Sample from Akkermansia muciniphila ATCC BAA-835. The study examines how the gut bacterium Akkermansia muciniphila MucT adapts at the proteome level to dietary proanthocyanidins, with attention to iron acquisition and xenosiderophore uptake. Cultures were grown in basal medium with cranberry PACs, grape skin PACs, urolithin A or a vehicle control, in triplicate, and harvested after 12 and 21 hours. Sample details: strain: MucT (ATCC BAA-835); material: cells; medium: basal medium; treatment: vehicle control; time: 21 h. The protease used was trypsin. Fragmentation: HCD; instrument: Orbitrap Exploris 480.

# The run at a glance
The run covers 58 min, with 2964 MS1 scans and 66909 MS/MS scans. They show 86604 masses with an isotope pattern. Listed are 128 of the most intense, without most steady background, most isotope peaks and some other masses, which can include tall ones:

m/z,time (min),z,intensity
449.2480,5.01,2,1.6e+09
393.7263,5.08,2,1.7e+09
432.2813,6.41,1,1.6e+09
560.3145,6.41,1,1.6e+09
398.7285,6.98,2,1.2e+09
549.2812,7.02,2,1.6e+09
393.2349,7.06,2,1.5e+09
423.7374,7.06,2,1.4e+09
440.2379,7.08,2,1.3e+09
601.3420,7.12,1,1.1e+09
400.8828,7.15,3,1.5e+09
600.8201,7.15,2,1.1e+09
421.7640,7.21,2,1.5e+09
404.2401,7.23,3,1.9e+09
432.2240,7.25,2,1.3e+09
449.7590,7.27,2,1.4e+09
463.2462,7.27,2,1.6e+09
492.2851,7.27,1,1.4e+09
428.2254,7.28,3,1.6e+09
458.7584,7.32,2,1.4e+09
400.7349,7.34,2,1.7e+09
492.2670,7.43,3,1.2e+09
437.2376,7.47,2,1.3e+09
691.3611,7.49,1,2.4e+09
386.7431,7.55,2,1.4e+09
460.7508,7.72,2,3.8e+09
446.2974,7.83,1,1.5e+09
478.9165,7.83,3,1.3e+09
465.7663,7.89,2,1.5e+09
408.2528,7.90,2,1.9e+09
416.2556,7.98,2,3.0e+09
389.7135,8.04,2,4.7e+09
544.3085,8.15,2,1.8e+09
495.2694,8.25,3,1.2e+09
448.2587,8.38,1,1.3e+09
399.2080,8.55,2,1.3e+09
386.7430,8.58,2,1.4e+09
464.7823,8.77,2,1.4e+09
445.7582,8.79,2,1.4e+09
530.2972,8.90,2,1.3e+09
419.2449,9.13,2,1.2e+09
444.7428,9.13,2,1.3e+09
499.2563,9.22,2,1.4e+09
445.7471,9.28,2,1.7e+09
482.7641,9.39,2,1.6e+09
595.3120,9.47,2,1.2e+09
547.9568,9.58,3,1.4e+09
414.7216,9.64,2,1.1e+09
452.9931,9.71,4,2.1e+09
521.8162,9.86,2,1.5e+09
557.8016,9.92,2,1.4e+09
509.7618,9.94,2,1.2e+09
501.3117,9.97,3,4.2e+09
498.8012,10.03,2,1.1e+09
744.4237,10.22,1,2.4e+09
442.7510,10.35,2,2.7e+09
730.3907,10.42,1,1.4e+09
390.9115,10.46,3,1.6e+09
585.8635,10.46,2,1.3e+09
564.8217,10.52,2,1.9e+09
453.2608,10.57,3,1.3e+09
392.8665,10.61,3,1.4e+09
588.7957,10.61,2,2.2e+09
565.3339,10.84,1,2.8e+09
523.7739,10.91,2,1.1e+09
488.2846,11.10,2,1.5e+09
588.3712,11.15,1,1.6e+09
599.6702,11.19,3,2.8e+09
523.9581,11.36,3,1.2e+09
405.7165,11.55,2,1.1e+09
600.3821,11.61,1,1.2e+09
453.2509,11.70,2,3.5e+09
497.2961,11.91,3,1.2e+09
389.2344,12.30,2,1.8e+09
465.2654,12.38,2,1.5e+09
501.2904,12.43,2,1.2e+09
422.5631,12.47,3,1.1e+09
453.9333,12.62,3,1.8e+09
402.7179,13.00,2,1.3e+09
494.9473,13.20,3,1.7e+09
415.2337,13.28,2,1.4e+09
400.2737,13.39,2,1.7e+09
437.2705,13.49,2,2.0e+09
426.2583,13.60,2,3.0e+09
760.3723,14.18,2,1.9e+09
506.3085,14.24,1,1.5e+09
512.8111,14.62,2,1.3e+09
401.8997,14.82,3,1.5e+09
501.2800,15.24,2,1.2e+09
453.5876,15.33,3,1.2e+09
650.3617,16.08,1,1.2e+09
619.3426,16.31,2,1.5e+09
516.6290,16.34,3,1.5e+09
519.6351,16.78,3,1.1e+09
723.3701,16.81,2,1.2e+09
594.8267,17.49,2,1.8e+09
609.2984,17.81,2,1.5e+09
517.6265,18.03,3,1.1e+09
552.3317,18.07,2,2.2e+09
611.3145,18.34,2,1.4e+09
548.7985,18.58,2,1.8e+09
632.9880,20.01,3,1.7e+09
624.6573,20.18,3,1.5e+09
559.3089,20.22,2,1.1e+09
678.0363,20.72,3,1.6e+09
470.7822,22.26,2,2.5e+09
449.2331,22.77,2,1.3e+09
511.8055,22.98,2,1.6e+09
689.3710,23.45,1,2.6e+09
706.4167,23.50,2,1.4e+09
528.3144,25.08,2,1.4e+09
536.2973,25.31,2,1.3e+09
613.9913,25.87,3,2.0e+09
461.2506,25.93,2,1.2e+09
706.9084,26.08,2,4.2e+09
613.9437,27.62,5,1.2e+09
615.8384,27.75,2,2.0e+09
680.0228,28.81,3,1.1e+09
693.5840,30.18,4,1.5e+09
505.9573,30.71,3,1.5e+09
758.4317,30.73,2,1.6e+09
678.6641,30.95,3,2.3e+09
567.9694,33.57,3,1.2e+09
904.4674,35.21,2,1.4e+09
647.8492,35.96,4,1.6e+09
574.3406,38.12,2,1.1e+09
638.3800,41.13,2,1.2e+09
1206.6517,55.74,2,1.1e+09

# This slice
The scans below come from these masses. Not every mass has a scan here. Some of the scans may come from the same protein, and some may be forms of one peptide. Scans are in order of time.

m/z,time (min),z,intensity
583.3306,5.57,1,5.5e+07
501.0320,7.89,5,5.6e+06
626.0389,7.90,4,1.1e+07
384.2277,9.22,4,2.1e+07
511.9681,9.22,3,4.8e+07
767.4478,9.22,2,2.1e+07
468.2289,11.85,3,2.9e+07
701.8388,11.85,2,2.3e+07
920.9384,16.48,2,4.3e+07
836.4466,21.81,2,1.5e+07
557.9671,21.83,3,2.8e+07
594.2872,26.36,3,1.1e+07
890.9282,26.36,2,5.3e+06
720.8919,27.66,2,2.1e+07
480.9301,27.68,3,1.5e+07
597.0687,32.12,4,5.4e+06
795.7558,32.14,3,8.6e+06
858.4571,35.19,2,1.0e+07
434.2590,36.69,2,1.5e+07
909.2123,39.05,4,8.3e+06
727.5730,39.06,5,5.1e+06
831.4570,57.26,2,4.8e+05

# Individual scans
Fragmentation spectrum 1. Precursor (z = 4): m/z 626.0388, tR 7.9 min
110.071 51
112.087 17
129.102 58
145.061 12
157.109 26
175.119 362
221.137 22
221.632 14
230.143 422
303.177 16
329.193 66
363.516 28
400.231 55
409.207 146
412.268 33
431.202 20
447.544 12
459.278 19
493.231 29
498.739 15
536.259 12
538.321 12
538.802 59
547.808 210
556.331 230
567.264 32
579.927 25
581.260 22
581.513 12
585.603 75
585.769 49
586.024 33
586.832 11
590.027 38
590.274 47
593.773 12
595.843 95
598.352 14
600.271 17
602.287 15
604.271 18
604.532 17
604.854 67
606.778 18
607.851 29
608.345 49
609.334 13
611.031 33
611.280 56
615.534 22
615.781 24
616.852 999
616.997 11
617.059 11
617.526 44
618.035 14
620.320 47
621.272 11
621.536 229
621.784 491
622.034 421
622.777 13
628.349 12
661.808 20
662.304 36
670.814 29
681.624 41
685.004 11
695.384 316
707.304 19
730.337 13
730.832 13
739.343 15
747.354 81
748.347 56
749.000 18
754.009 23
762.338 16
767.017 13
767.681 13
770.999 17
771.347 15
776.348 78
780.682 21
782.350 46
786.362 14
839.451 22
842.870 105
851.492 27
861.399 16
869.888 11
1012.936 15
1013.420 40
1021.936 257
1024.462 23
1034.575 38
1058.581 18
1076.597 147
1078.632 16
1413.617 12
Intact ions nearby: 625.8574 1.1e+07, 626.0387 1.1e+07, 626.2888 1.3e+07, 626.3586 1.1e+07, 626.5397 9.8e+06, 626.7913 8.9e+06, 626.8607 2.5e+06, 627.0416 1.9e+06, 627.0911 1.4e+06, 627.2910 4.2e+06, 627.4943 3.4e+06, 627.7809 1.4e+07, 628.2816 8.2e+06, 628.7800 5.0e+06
Explained peaks:
175.119 y1 +R
459.278 y3 +QR
230.143 y3++
409.207 y6++ +GWD
363.516 y8+++ +RD
602.287 y9++ +D
670.814 y10++ +H
447.544 y10+++
739.343 y11++ +H
493.231 y11+++
585.603 y13+++ +NY
754.009 y17+++
786.362 y18+++ +P
590.027 y18++++
145.061 b2 +SG
747.354 b7
861.399 b8 +N
431.202 b8++
1024.462 b9 +Y
581.260 b10++ +H
1413.617 b12 +HD
707.304 b12++
842.870 b14++ +RD
1021.936 b17++ +GWD
681.624 b17+++
776.348 b19+++ +QR
157.109 y1-H2O
221.632 y3-NH3++
536.259 y8-NH3++
593.773 y9-NH3++
661.808 y10-H2O++
662.304 y10-NH3++
730.832 y11-NH3++
1012.936 b17-H2O++
1013.420 b17-NH3++
621.536 prec-H2O++++
621.784 prec-NH3++++
110.071 imm(H)
112.087 imm(R-NH3)
590.274 y18++++ M+1
622.034 prec-NH3++++ M+1
Candidates, best first:
1. SGPPRHDNYHHDRDGWDQRR (almost certain, 99%)
Protein: Lipoprotein (CXT95_01735, A0AAX0WNF6)

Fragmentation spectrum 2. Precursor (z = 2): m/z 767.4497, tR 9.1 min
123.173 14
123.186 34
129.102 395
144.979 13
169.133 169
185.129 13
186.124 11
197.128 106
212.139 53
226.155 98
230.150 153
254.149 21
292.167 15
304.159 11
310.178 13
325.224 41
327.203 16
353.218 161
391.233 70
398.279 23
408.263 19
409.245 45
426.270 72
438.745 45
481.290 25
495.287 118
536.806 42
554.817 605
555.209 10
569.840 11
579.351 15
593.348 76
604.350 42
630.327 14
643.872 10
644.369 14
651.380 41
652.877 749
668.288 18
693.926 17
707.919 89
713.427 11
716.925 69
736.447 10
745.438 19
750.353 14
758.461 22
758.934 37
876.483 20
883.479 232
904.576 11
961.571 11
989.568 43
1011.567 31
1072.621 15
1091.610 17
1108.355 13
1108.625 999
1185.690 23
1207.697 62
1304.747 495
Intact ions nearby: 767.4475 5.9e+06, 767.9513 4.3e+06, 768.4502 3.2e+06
Explained peaks:
630.327 y5
883.479 y7 +PR
1011.567 y8 +K
1108.625 y9 +P
554.817 y9++
1207.697 y10 +V
604.350 y10++
1304.747 y11 +P
652.877 y11++
716.925 y12++ +K
230.150 b2 +TK
327.203 b3 +P
426.270 b4 +V
904.576 b8
569.840 b10++ +PH
651.380 b11++ +Y
707.919 b12++ +I
643.872 y11-H2O++
644.369 y11-NH3++
212.139 b2-H2O
310.178 b3-NH3
408.263 b4-H2O
409.245 b4-NH3
398.279 a4
758.934 prec-NH3++
169.133 internal PV-CO
197.128 internal PV
226.155 internal KP
325.224 internal KPV
Candidates, best first:
1. TKPVPKPRPHYIT (almost certain, 99%)
Protein: Lipoprotein (CXT95_01735, A0AAX0WNF6)

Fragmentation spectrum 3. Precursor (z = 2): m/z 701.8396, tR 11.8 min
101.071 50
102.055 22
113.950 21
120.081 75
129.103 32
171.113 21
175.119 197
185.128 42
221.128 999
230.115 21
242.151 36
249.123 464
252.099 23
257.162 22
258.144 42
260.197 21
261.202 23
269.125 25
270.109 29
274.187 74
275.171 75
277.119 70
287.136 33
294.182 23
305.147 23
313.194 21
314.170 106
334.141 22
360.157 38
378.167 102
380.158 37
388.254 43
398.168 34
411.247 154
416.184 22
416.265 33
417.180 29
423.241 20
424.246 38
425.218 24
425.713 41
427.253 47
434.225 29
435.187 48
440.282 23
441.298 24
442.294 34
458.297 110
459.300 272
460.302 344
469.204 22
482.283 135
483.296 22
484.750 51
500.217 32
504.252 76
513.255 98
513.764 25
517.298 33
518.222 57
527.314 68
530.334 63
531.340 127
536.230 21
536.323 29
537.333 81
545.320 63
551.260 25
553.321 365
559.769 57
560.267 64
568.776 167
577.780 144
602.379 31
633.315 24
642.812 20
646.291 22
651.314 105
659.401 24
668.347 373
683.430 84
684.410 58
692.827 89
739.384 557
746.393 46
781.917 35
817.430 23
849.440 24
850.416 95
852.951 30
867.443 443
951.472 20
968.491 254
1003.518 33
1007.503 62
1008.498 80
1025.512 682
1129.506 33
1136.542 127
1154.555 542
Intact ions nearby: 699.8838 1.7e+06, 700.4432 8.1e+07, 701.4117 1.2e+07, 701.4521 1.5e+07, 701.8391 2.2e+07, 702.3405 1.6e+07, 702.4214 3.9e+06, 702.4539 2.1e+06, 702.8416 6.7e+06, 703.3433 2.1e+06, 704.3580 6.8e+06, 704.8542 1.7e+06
Explained peaks:
175.119 y1 +R
274.187 y2 +V
411.247 y3 +H
482.283 y4 +A
553.321 y5 +A
668.347 y6 +D
739.384 y7 +A
867.443 y8 +Q
434.225 y8++
968.491 y9 +T
484.750 y9++
1025.512 y10 +G
513.255 y10++
1154.555 y11 +E
577.780 y11++
651.314 y12++ +F
249.123 b2 +TF
378.167 b3 +E
435.187 b4 +G
536.230 b5 +T
257.162 y2-NH3
849.440 y8-H2O
850.416 y8-NH3
425.218 y8-H2O++
425.713 y8-NH3++
951.472 y9-NH3
1007.503 y10-H2O
504.252 y10-H2O++
1136.542 y11-H2O
568.776 y11-H2O++
360.157 b3-H2O
417.180 b4-H2O
518.222 b5-H2O
221.128 a2
692.827 prec-H2O++
230.115 internal TQ
269.125 internal GTQ-H2O
277.119 internal FE
287.136 internal GTQ
334.141 internal FEG
101.071 imm(Q)
102.055 imm(E)
120.081 imm(F)
Candidates, best first:
1. TFEGTQADAAHVR (almost certain, 99%)
Protein: DUF7088 domain-containing protein (Amuc_0005, B2UL63)

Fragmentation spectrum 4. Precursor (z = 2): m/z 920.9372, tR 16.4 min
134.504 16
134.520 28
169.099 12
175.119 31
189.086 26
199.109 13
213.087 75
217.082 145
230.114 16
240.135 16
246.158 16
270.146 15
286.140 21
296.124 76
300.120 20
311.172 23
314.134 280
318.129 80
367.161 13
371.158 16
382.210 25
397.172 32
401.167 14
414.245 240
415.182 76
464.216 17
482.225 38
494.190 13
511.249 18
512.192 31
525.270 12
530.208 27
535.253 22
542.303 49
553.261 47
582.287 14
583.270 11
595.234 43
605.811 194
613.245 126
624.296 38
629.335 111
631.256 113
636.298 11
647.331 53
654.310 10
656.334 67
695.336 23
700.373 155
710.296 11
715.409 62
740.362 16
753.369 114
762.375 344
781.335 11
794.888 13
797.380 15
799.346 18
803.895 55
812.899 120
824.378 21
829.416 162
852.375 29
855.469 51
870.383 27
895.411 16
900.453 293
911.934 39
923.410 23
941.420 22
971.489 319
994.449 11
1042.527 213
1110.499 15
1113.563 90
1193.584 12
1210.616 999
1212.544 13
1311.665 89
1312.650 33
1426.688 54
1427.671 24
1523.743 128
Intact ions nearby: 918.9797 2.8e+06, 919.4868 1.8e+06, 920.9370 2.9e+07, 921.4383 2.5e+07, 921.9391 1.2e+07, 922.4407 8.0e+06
Explained peaks:
175.119 y1 +R
246.158 y2 +A
414.245 y4 +PA
542.303 y5 +Q
629.335 y6 +S
700.373 y7 +A
829.416 y8 +E
900.453 y9 +A
971.489 y10 +A
1042.527 y11 +A
1113.563 y12 +A
1210.616 y13 +P
605.811 y13++
1311.665 y14 +T
656.334 y14++
1426.688 y15 +D
1523.743 y16 +P
762.375 y16++
812.899 y17++ +T
217.082 b2 +SE
318.129 b3 +T
415.182 b4 +P
530.208 b5 +D
631.256 b6 +T
799.346 b8 +PA
870.383 b9 +A
941.420 b10 +A
1212.544 b13 +AEA
1193.584 y13-NH3
647.331 y14-H2O++
753.369 y16-H2O++
803.895 y17-H2O++
300.120 b3-H2O
397.172 b4-H2O
613.245 b6-H2O
710.296 b7-H2O
781.335 b8-H2O
852.375 b9-H2O
923.410 b10-H2O
994.449 b11-H2O
189.086 a2
911.934 prec-H2O++
169.099 internal PA
199.109 internal TP
213.087 internal PD
240.135 internal PAA
270.146 internal TPA
296.124 internal TPD-H2O
311.172 internal PAAA
314.134 internal TPD
382.210 internal PAAAA
482.225 internal PDTPA
511.249 internal PAAAAE
553.261 internal PDTPAA
Candidates, best first:
1. SETPDTPAAAAEASQPAAR (almost certain, 99%)
Protein: DUF7088 domain-containing protein (Amuc_0005, B2UL63)

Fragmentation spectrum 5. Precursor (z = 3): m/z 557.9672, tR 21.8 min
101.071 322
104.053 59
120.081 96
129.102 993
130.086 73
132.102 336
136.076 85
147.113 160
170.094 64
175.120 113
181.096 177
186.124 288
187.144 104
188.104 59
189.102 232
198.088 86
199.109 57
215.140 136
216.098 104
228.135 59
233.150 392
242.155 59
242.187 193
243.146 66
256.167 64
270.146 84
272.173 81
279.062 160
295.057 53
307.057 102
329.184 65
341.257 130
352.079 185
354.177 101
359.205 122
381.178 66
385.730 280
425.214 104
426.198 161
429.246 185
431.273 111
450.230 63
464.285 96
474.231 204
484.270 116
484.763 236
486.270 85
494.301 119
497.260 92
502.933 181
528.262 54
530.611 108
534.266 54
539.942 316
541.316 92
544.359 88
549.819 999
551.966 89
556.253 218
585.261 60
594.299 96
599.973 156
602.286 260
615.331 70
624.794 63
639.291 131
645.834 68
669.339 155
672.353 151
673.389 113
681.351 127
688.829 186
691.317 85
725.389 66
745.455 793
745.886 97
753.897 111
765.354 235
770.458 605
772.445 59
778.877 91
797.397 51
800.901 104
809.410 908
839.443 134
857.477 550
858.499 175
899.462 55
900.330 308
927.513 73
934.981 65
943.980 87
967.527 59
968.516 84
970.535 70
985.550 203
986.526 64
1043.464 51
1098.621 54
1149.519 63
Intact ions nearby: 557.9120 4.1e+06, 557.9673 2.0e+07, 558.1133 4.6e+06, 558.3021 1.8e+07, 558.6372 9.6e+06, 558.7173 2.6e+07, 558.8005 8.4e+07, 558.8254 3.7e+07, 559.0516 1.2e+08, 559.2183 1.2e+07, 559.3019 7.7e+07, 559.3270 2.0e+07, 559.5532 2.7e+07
Explained peaks:
175.120 y1 +R
431.273 y3 +QK
544.359 y4 +I
673.389 y5 +E
770.458 y6 +P
385.730 y6++
857.477 y7 +S
429.246 y7++
985.550 y8 +Q
1098.621 y9 +L
549.819 y9++
615.331 y10++ +M
672.353 y11++ +N
486.270 y12+++ +I
216.098 b2 +QS
329.184 b3 +I
967.527 y8-H2O
968.516 y8-NH3
484.270 y8-H2O++
484.763 y8-NH3++
198.088 b2-H2O
425.214 b4-H2O
426.198 b4-NH3
556.253 b5-H2O
669.339 b6-H2O
797.397 b7-H2O
101.071 a1
188.104 a2
551.966 prec-H2O+++
104.053 imm(M)
Candidates, best first:
1. QSINMLQSPEIQKR (almost certain, 99%)
Protein: DUF7088 domain-containing protein (Amuc_0005, B2UL63)

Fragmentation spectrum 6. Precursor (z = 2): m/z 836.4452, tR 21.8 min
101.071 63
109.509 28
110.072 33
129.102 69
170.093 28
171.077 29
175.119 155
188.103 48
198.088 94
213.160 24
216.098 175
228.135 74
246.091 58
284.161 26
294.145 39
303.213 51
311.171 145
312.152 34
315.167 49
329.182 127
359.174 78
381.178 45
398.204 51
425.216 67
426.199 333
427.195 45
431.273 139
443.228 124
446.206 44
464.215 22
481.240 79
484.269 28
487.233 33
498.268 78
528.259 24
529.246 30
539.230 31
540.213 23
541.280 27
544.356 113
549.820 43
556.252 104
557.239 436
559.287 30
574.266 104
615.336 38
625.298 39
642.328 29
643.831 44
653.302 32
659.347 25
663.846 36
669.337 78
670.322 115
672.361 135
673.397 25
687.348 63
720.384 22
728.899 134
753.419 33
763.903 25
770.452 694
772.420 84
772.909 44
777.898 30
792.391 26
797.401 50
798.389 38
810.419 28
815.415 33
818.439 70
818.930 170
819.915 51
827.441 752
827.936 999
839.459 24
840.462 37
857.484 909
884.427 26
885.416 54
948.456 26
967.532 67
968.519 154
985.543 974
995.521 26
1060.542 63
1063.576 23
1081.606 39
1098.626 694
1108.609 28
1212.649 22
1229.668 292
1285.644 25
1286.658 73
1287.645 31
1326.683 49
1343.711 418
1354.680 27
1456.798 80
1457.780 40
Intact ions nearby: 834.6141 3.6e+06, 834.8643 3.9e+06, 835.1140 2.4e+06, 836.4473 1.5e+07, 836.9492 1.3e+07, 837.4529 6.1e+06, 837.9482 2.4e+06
Same neutral mass as scan 5, in a different charge state and at about the same time. Recurring here: that scan's y5, y6, y7, y8, y9, y9++, y10++ and y11++.
Explained peaks:
175.119 y1 +R
303.213 y2 +K
431.273 y3 +Q
544.356 y4 +I
673.397 y5 +E
770.452 y6 +P
857.484 y7 +S
985.543 y8 +Q
1098.626 y9 +L
549.820 y9++
1229.668 y10 +M
615.336 y10++
1343.711 y11 +N
672.361 y11++
1456.798 y12 +I
728.899 y12++
772.420 y13++ +S
216.098 b2 +QS
329.182 b3 +I
443.228 b4 +N
574.266 b5 +M
687.348 b6 +L
815.415 b7 +Q
753.419 y6-NH3
840.462 y7-NH3
967.532 y8-H2O
968.519 y8-NH3
484.269 y8-H2O++
1081.606 y9-NH3
1212.649 y10-NH3
1326.683 y11-NH3
663.846 y11-NH3++
720.384 y12-NH3++
763.903 y13-NH3++
198.088 b2-H2O
311.171 b3-H2O
312.152 b3-NH3
425.216 b4-H2O
426.199 b4-NH3
556.252 b5-H2O
557.239 b5-NH3
669.337 b6-H2O
670.322 b6-NH3
797.401 b7-H2O
798.389 b7-NH3
884.427 b8-H2O
885.416 b8-NH3
101.071 a1
188.103 a2
827.441 prec-H2O++
827.936 prec-NH3++
228.135 internal IN
246.091 internal NM
315.167 internal SIN
359.174 internal INM
446.206 internal SINM
487.233 internal NMLQ
Candidates, best first:
1. QSINMLQSPEIQKR (almost certain, 99%)
Protein: DUF7088 domain-containing protein (Amuc_0005, B2UL63)

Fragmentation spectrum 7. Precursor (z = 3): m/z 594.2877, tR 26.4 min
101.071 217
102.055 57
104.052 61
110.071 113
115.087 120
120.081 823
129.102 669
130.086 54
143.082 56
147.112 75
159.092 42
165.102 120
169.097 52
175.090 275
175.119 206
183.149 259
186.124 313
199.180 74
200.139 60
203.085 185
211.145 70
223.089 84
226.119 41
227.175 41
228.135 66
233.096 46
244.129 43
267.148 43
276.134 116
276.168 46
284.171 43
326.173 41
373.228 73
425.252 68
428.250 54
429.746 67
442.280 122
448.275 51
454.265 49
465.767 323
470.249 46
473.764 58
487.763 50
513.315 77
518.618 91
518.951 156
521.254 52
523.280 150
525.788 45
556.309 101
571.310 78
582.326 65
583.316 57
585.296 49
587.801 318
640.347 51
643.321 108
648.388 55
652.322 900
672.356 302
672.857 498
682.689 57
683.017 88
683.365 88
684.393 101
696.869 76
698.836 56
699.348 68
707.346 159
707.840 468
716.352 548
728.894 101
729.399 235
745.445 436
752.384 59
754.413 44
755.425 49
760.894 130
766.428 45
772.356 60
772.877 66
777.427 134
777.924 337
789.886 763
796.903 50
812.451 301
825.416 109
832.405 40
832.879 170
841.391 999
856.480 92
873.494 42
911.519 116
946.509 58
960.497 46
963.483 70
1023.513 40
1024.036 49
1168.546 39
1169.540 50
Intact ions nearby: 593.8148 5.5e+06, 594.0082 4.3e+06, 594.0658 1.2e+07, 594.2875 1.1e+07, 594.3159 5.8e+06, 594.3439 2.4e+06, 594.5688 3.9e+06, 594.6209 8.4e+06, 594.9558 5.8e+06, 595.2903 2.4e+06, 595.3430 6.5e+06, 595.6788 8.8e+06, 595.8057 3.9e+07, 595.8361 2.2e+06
Explained peaks:
175.119 y1 +R
442.280 y4 +PGL
513.315 y5 +A
465.767 y8++ +FNR
523.280 y9++ +D
587.801 y10++ +E
652.322 y11++ +E
716.352 y12++ +Q
789.886 y13++ +F
841.391 y14++ +C
203.085 b2 +VC
425.252 y4-NH3
766.428 y7-NH3
643.321 y11-H2O++
707.346 y12-H2O++
707.840 y12-NH3++
832.879 y14-NH3++
175.090 a2
169.097 internal AP
226.119 internal APG
276.134 internal FQ
101.071 imm(Q)
102.055 imm(E)
120.081 imm(F)
Candidates, best first:
1. VCFQEEDFNRAPGLR (almost certain, 99%)
Protein: SLA1 homology domain-containing protein (Amuc_0137, B2ULT7)

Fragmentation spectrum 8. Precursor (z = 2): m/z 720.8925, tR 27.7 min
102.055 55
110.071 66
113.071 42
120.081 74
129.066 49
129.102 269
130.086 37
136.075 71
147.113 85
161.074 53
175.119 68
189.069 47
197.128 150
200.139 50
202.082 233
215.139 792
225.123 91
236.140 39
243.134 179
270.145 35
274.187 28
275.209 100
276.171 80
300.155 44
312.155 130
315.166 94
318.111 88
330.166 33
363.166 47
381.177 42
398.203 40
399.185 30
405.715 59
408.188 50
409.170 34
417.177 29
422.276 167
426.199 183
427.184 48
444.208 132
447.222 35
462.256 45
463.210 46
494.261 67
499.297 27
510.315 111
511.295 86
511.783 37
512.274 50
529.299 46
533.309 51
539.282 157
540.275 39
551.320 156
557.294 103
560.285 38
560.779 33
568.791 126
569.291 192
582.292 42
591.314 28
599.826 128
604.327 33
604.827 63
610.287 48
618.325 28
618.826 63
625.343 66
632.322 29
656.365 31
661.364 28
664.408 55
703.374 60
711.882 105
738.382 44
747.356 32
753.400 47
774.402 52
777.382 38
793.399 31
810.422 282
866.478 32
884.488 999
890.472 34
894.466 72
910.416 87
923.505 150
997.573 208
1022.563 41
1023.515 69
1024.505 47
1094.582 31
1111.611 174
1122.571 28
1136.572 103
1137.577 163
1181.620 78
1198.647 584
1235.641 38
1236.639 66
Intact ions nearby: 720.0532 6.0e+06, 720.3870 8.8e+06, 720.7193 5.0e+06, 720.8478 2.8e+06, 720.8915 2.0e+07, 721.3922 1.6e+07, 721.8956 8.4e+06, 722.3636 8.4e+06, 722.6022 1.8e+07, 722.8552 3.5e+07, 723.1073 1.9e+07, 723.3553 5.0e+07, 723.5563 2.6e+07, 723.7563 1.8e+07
Explained peaks:
147.113 y1 +K
275.209 y2 +K
422.276 y3 +F
551.320 y4 +E
664.408 y5 +I
884.488 y7 +YG
997.573 y8 +I
1111.611 y9 +N
1198.647 y10 +S
599.826 y10++
656.365 y11++ +I
243.134 b2 +EI
330.166 b3 +S
444.208 b4 +N
557.294 b5 +I
777.382 b7 +YG
890.472 b8 +I
129.102 y1-H2O
130.086 y1-NH3
533.309 y4-H2O
866.478 y7-H2O
1094.582 y9-NH3
1181.620 y10-NH3
591.314 y10-NH3++
225.123 b2-H2O
312.155 b3-H2O
426.199 b4-H2O
427.184 b4-NH3
539.282 b5-H2O
102.055 a1
215.139 a2
529.299 a5
711.882 prec-H2O++
202.082 internal SN
276.171 internal FK
300.155 internal GIE
315.166 internal ISN
447.222 internal GIEF
120.081 imm(F)
136.075 imm(Y)
Candidates, best first:
1. EISNIYGIEFKK (almost certain, 99%)
Protein: DUF7088 domain-containing protein (Amuc_0005, B2UL63)
Apparently also in the isolation window: KYRPLTFDDVLGQDHVVR/3 at m/z 720.05, with y1 175.119, y2 274.187, y4 510.315, y5 625.343, y6 753.400, y7 810.422, y8 923.505, b9 1136.572, b10 1235.641

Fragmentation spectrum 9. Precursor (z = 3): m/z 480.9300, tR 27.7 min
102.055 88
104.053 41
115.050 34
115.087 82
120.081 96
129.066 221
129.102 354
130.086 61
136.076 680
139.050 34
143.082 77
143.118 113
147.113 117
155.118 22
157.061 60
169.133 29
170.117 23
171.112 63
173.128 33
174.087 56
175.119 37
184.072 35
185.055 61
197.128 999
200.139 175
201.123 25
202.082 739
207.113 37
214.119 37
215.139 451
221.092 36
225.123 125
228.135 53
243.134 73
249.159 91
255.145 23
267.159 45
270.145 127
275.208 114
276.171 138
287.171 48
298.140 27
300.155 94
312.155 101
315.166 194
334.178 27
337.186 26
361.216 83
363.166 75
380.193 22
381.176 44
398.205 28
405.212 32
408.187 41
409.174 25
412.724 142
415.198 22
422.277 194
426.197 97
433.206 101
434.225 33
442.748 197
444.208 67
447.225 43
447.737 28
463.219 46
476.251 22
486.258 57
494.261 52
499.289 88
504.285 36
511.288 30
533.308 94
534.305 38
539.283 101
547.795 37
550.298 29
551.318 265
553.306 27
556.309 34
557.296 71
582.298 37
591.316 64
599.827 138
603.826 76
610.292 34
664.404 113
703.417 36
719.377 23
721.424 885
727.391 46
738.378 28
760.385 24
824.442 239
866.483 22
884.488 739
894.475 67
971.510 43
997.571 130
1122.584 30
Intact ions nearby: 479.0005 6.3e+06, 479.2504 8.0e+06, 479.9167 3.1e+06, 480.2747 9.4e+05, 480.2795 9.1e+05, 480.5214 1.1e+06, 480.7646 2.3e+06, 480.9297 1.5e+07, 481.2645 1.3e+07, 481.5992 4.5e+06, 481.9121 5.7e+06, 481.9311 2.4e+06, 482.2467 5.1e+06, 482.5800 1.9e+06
Same neutral mass as scan 8, in a different charge state and at about the same time. The peaks in common include that scan's y1, y2, y3, y4, y5, y7, y8 and y10++.
Explained peaks:
147.113 y1 +K
275.208 y2 +K
422.277 y3 +F
551.318 y4 +E
664.404 y5 +I
721.424 y6 +G
361.216 y6++
884.488 y7 +Y
442.748 y7++
997.571 y8 +I
499.289 y8++
556.309 y9++ +N
599.827 y10++ +S
243.134 b2 +EI
444.208 b4 +SN
557.296 b5 +I
129.102 y1-H2O
130.086 y1-NH3
533.308 y4-H2O
267.159 y4-H2O++
703.417 y6-H2O
866.483 y7-H2O
547.795 y9-NH3++
591.316 y10-NH3++
225.123 b2-H2O
312.155 b3-H2O
426.197 b4-H2O
539.283 b5-H2O
102.055 a1
215.139 a2
143.118 internal GI-CO
171.112 internal GI
173.128 internal IS-CO
174.087 internal SN-CO
184.072 internal SN-H2O
200.139 internal NI-CO
201.123 internal IS
202.082 internal SN
221.092 internal YG
228.135 internal NI
276.171 internal FK
300.155 internal GIE
315.166 internal ISN
334.178 internal IYG
405.212 internal EFK
447.225 internal GIEF
463.219 internal YGIE
120.081 imm(F)
136.076 imm(Y)
Candidates, best first:
1. EISNIYGIEFKK (almost certain, 99%)
Protein: DUF7088 domain-containing protein (Amuc_0005, B2UL63)
Apparently also in the isolation window: AAAAGMFPGGYFKR/3 at m/z 481.91, with b2 143.082, y1 175.119, b3 214.119, y6 727.391, y7 824.442, y8 971.510

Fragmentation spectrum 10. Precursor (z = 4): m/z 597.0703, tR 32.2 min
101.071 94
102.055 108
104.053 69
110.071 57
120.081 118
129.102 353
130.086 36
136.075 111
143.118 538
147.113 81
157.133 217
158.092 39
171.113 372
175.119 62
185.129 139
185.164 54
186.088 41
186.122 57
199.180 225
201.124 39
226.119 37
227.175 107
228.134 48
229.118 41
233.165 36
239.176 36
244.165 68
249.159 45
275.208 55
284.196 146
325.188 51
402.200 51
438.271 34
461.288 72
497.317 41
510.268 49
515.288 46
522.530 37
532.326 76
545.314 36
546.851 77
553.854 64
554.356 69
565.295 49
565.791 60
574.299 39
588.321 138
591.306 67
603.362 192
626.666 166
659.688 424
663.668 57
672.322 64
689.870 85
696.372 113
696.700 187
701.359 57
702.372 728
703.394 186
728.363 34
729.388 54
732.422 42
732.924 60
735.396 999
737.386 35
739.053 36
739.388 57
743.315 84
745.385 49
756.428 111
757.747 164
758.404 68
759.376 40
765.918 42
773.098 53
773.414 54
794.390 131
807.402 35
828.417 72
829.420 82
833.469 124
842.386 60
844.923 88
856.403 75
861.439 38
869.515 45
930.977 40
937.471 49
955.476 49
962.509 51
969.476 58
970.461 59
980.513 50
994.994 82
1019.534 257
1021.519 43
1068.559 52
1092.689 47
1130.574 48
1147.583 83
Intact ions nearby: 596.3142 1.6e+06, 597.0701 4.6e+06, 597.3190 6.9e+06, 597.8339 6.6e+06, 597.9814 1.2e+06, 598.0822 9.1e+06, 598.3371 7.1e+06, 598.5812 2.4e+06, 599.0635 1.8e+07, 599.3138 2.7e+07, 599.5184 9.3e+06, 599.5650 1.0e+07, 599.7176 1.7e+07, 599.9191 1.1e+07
Explained peaks:
147.113 y1 +K
275.208 y2 +K
461.288 y3 +W
532.326 y4 +A
603.362 y5 +A
833.469 y7 +MV
962.509 y8 +E
1019.534 y9 +G
510.268 y9++
1147.583 y10 +Q
574.299 y10++
794.390 y14++
844.923 y15++ +T
937.471 y17++ +GK
994.994 y18++ +D
663.668 y18+++
701.359 y19+++ +L
739.053 y20+++ +L
171.113 b2 +AV
284.196 b3 +L
129.102 y1-H2O
130.086 y1-NH3
515.288 y4-NH3
1130.574 y10-NH3
565.295 y10-H2O++
565.791 y10-NH3++
143.118 a2
402.200 internal DGKT
101.071 imm(Q)
102.055 imm(E)
104.053 imm(M)
739.388 y20+++ M+1
Candidates, best first:
1. AVLLDGKTPEDVQGEMVAAWKK (almost certain, 99%)
Protein: SLA1 homology domain-containing protein (Amuc_0137, B2ULT7)

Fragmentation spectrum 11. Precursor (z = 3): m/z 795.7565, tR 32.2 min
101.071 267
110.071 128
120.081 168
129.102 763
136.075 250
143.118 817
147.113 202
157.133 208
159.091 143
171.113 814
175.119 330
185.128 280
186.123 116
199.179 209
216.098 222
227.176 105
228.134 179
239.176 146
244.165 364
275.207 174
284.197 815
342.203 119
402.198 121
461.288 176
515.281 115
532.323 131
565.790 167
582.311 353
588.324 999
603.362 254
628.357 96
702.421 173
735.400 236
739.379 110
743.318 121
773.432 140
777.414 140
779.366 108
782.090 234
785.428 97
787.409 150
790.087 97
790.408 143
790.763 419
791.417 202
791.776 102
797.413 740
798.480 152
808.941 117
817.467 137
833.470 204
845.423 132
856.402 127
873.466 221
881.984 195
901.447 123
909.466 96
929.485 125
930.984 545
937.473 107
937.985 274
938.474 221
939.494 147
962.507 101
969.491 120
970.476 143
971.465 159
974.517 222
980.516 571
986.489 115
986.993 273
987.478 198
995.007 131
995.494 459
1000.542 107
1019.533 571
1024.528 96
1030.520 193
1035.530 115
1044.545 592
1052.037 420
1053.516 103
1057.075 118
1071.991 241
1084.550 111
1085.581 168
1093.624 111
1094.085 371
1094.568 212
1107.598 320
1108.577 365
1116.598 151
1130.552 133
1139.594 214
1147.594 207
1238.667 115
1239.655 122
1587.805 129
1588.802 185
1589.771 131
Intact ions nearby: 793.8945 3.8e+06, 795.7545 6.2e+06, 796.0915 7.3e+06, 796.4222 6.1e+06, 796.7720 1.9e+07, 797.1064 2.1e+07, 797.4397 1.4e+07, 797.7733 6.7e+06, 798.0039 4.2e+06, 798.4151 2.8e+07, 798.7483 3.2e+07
The same neutral mass as scan 10, at another charge and at about the same time. Recurring here: that scan's y3, y4, y5, y7, y8, y9, y10 and y17++.
Explained peaks:
147.113 y1 +K
275.207 y2 +K
461.288 y3 +W
532.323 y4 +A
603.362 y5 +A
702.421 y6 +V
833.470 y7 +M
962.507 y8 +E
1019.533 y9 +G
1147.594 y10 +Q
937.473 y17++
171.113 b2 +AV
284.197 b3 +L
798.480 b8
1139.594 b11 +PED
1238.667 b12 +V
129.102 y1-H2O
565.790 y10-NH3++
143.118 a2
790.087 prec-NH3+++
342.203 internal LLD
402.198 internal DGKT
101.071 imm(Q)
159.091 imm(W)
Candidates, best first:
1. AVLLDGKTPEDVQGEMVAAWKK (almost certain, 99%)
Protein: SLA1 homology domain-containing protein (Amuc_0137, B2ULT7)

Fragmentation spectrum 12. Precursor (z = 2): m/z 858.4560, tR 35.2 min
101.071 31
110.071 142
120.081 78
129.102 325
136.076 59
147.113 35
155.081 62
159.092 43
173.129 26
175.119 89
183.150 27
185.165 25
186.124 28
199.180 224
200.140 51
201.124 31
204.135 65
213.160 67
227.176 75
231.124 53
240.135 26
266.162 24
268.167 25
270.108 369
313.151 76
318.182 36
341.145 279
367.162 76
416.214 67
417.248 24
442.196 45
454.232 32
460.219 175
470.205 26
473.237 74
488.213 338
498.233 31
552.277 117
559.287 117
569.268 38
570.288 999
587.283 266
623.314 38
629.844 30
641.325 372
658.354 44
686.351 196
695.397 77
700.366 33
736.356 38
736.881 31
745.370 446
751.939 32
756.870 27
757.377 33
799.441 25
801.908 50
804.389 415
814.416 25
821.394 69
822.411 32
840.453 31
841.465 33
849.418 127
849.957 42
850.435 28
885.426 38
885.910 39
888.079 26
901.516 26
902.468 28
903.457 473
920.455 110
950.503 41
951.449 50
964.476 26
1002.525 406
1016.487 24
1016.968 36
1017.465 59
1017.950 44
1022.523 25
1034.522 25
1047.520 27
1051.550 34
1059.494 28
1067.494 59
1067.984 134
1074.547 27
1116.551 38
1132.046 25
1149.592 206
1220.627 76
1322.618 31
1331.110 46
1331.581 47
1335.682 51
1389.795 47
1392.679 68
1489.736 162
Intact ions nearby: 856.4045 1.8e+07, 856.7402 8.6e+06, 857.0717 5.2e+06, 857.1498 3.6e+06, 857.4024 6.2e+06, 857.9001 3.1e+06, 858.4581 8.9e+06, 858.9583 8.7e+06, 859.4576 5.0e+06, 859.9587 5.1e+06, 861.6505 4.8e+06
Explained peaks:
147.113 y1 +K
204.135 y2 +G
416.214 y4 +PD
473.237 y5 +G
570.288 y6 +P
641.325 y7 +A
804.389 y8 +Y
903.457 y9 +V
1002.525 y10 +V
1149.592 y11 +F
1220.627 y12 +A
1392.679 y14 +GD
1489.736 y15 +P
745.370 y15++
801.908 y16++ +L
227.176 b2 +IL
129.102 y1-H2O
186.124 y2-H2O
552.277 y6-H2O
623.314 y7-H2O
199.180 a2
155.081 internal PG
268.167 internal LPG
270.108 internal PGD
318.182 internal AFV
341.145 internal PGDA
367.162 internal PGPD
417.248 internal AFVV
488.213 internal PGDAF
587.283 internal PGDAFV
120.081 imm(F)
136.076 imm(Y)
Candidates, best first:
1. ILPGDAFVVYAPGPDGK (almost certain, 99%)
Protein: DUF7088 domain-containing protein (Amuc_0005, B2UL63)

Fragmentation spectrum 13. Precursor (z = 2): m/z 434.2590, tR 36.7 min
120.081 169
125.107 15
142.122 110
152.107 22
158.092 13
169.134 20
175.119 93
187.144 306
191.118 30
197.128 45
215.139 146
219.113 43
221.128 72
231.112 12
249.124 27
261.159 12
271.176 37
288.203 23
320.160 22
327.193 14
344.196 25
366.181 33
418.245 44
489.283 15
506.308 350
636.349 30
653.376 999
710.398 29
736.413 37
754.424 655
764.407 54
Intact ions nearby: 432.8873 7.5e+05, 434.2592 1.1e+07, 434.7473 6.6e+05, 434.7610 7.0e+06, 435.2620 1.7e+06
Explained peaks:
175.119 y1 +R
288.203 y2 +L
506.308 y4 +AF
653.376 y5 +F
327.193 y5++
754.424 y6 +T
215.139 b2 +IT
158.092 y1-NH3
271.176 y2-NH3
418.245 y3-NH3
489.283 y4-NH3
636.349 y5-NH3
736.413 y6-H2O
197.128 b2-H2O
344.196 b3-H2O
187.144 a2
191.118 internal FA-CO
219.113 internal FA
221.128 internal TF-CO
231.112 internal TF-H2O
249.124 internal TF
261.159 internal FL
320.160 internal TFA
366.181 internal FAF
120.081 imm(F)
Candidates, best first:
1. ITFAFLR (almost certain, 99%)
Protein: DUF7088 domain-containing protein (Amuc_0005, B2UL63)

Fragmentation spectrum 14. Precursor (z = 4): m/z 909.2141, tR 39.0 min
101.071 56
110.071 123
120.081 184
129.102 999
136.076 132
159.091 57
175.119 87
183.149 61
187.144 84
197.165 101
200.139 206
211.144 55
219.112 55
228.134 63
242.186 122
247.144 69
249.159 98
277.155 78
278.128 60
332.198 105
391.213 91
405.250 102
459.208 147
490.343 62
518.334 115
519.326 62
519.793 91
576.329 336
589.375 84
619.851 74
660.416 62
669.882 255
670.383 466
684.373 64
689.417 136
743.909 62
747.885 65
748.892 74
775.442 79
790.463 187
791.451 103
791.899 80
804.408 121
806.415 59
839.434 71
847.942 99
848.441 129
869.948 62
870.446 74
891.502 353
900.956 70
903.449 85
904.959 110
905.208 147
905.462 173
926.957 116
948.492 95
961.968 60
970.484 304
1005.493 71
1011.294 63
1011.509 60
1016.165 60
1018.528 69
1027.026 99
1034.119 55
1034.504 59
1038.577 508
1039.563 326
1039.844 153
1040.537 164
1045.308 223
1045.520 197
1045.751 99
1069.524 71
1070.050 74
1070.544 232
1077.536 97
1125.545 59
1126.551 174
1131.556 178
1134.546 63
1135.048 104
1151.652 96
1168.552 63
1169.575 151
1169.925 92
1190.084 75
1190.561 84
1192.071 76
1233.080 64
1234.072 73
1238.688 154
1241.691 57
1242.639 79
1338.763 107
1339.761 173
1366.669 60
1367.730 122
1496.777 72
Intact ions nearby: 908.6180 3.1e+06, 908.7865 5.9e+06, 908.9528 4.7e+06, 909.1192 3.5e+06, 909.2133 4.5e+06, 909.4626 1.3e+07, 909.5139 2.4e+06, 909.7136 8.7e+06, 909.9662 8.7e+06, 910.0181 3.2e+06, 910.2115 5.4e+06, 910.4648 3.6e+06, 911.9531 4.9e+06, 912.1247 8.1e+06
Explained peaks:
175.119 y1 +R
278.128 y2 +C
391.213 y3 +I
576.329 y5 +GK
689.417 y6 +L
790.463 y7 +T
891.502 y8 +T
1038.577 y9 +F
519.793 y9++
1151.652 y10 +I
1238.688 y11 +S
619.851 y11++
1367.730 y12 +E
684.373 y12++
1496.777 y13 +E
748.892 y13++
869.948 y15++ +NQ
926.957 y16++ +N
970.484 y17++ +S
1027.026 y18++ +L
1070.544 y19++ +S
1135.048 y20++ +E
1192.071 y21++ +N
1131.556 y30+++
242.186 b2 +KI
405.250 b3 +Y
518.334 b4 +I
589.375 b5 +A
660.416 b6 +A
775.442 b7 +D
747.885 b13++
847.942 b15++ +SL
948.492 b17++ +SN
1005.493 b18++ +N
1069.524 b19++ +Q
804.408 y14-NH3++
961.968 y17-NH3++
1126.551 y20-NH3++
839.434 b15-NH3++
1125.545 b20-NH3++
1233.080 b22-H2O++
490.343 a4
904.959 prec-NH3++++
249.159 internal IY-CO
277.155 internal IY
459.208 internal EESI
101.071 imm(Q)
120.081 imm(F)
136.076 imm(Y)
848.441 b15++ M+1
870.446 y15++ M+1
905.208 prec-NH3++++ M+1
905.462 prec-NH3++++ M+2
Candidates, best first:
1. KIYIAADKSNFNESLSNNQEESIFTTLGKICR (almost certain, 99%)
Protein: DUF7088 domain-containing protein (Amuc_0005, B2UL63)

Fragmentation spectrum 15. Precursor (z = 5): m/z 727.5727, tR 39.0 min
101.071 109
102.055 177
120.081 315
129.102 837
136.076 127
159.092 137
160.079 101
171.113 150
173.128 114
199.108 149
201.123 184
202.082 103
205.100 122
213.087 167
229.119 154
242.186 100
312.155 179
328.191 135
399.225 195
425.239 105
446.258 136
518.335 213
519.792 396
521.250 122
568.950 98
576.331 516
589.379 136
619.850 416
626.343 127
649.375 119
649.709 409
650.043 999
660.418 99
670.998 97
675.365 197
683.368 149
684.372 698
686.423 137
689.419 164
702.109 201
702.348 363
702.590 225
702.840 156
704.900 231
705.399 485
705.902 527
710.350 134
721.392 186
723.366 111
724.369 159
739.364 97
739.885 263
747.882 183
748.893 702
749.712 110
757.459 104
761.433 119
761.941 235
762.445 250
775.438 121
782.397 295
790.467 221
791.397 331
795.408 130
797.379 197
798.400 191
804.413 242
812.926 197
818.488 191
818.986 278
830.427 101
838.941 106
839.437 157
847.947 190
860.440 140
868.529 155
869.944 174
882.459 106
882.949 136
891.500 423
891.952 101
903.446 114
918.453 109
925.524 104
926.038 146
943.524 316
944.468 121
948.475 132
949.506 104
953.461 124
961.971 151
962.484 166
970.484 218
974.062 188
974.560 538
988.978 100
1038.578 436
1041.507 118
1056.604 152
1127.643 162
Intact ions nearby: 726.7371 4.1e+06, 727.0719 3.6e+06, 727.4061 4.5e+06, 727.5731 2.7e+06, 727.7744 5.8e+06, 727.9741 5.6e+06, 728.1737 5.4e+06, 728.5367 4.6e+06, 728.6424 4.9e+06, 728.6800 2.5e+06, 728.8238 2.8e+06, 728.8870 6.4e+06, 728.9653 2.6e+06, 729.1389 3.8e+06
The same neutral mass as scan 14, at another charge and at about the same time. The peaks in common include that scan's y8, y9, y9++, y11++, y12++, y13++, y15++ and y17++.
Explained peaks:
576.331 y5
689.419 y6 +L
790.467 y7 +T
891.500 y8 +T
446.258 y8++
1038.578 y9 +F
519.792 y9++
619.850 y11++ +SI
684.372 y12++ +E
748.893 y13++ +E
812.926 y14++ +Q
869.944 y15++ +N
970.484 y17++ +SN
242.186 b2 +KI
518.335 b4 +YI
589.379 b5 +A
660.418 b6 +A
775.438 b7 +D
626.343 b11++
683.368 b12++ +N
747.882 b13++ +E
791.397 b14++ +S
847.947 b15++ +L
948.475 b17++ +SN
675.365 y12-H2O++
739.885 y13-H2O++
804.413 y14-NH3++
918.453 y16-NH3++
961.971 y17-NH3++
739.364 b13-NH3++
782.397 b14-H2O++
838.941 b15-H2O++
839.437 b15-NH3++
882.459 b16-H2O++
882.949 b16-NH3++
171.113 internal LG
173.128 internal SL-CO
201.123 internal SL
202.082 internal SN
101.071 imm(Q)
102.055 imm(E)
120.081 imm(F)
136.076 imm(Y)
Candidates, best first:
1. KIYIAADKSNFNESLSNNQEESIFTTLGKICR (almost certain, 99%)
Protein: DUF7088 domain-containing protein (Amuc_0005, B2UL63)

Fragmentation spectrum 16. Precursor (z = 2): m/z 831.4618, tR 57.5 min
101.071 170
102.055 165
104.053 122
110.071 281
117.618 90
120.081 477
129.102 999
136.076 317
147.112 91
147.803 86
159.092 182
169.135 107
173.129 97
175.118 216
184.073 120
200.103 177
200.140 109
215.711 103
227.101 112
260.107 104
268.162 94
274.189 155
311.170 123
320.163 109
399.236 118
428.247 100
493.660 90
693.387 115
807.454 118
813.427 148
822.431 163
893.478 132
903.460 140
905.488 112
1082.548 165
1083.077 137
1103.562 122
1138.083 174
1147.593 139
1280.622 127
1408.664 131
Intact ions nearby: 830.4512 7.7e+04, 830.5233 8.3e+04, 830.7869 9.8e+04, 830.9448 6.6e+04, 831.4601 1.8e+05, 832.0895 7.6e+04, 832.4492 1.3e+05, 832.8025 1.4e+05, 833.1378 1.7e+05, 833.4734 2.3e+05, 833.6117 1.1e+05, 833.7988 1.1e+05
Explained peaks: none
Candidates, best first: unassigned

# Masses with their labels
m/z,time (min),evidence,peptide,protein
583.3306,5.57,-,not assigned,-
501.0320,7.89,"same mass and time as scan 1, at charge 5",SGPPRHDNYHHDRDGWDQRR,Lipoprotein (A0AAX0WNF6)
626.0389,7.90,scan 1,SGPPRHDNYHHDRDGWDQRR,Lipoprotein (A0AAX0WNF6)
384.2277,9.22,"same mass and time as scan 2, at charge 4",TKPVPKPRPHYIT,Lipoprotein (A0AAX0WNF6)
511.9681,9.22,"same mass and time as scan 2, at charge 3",TKPVPKPRPHYIT,Lipoprotein (A0AAX0WNF6)
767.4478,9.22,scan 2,TKPVPKPRPHYIT,Lipoprotein (A0AAX0WNF6)
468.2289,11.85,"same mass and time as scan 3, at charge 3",TFEGTQADAAHVR,DUF7088 domain-containing protein (B2UL63)
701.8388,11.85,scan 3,TFEGTQADAAHVR,DUF7088 domain-containing protein (B2UL63)
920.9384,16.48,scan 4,SETPDTPAAAAEASQPAAR,DUF7088 domain-containing protein (B2UL63)
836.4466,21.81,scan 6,QSINMLQSPEIQKR,DUF7088 domain-containing protein (B2UL63)
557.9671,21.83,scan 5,QSINMLQSPEIQKR,DUF7088 domain-containing protein (B2UL63)
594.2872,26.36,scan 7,VCFQEEDFNRAPGLR,SLA1 homology domain-containing protein (B2ULT7)
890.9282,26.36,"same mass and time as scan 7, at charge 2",VCFQEEDFNRAPGLR,SLA1 homology domain-containing protein (B2ULT7)
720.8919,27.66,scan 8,EISNIYGIEFKK,DUF7088 domain-containing protein (B2UL63)
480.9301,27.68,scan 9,EISNIYGIEFKK,DUF7088 domain-containing protein (B2UL63)
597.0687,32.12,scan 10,AVLLDGKTPEDVQGEMVAAWKK,SLA1 homology domain-containing protein (B2ULT7)
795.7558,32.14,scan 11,AVLLDGKTPEDVQGEMVAAWKK,SLA1 homology domain-containing protein (B2ULT7)
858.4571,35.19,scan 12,ILPGDAFVVYAPGPDGK,DUF7088 domain-containing protein (B2UL63)
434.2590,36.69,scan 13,ITFAFLR,DUF7088 domain-containing protein (B2UL63)
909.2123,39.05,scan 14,KIYIAADKSNFNESLSNNQEESIFTTLGKICR,DUF7088 domain-containing protein (B2UL63)
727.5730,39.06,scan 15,KIYIAADKSNFNESLSNNQEESIFTTLGKICR,DUF7088 domain-containing protein (B2UL63)
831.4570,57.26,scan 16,not assigned,-

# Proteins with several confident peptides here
- Scans 1 and 2: 2 peptides of Lipoprotein (CXT95_01735, A0AAX0WNF6). These scans cover residues 33-65 of its 78 residues.
- Scans 3, 4, 5, 6, 8, 9, 12, 13, 14 and 15: 7 peptides of DUF7088 domain-containing protein (Amuc_0005, B2UL63). These scans cover residues 2-20, 66-79, 85-91, 130-141, 158-187 and 214-245 of its 523 residues.
- Scans 7, 10 and 11: 2 peptides of SLA1 homology domain-containing protein (Amuc_0137, B2ULT7). These scans cover residues 241-255 and 413-434 of its 456 residues.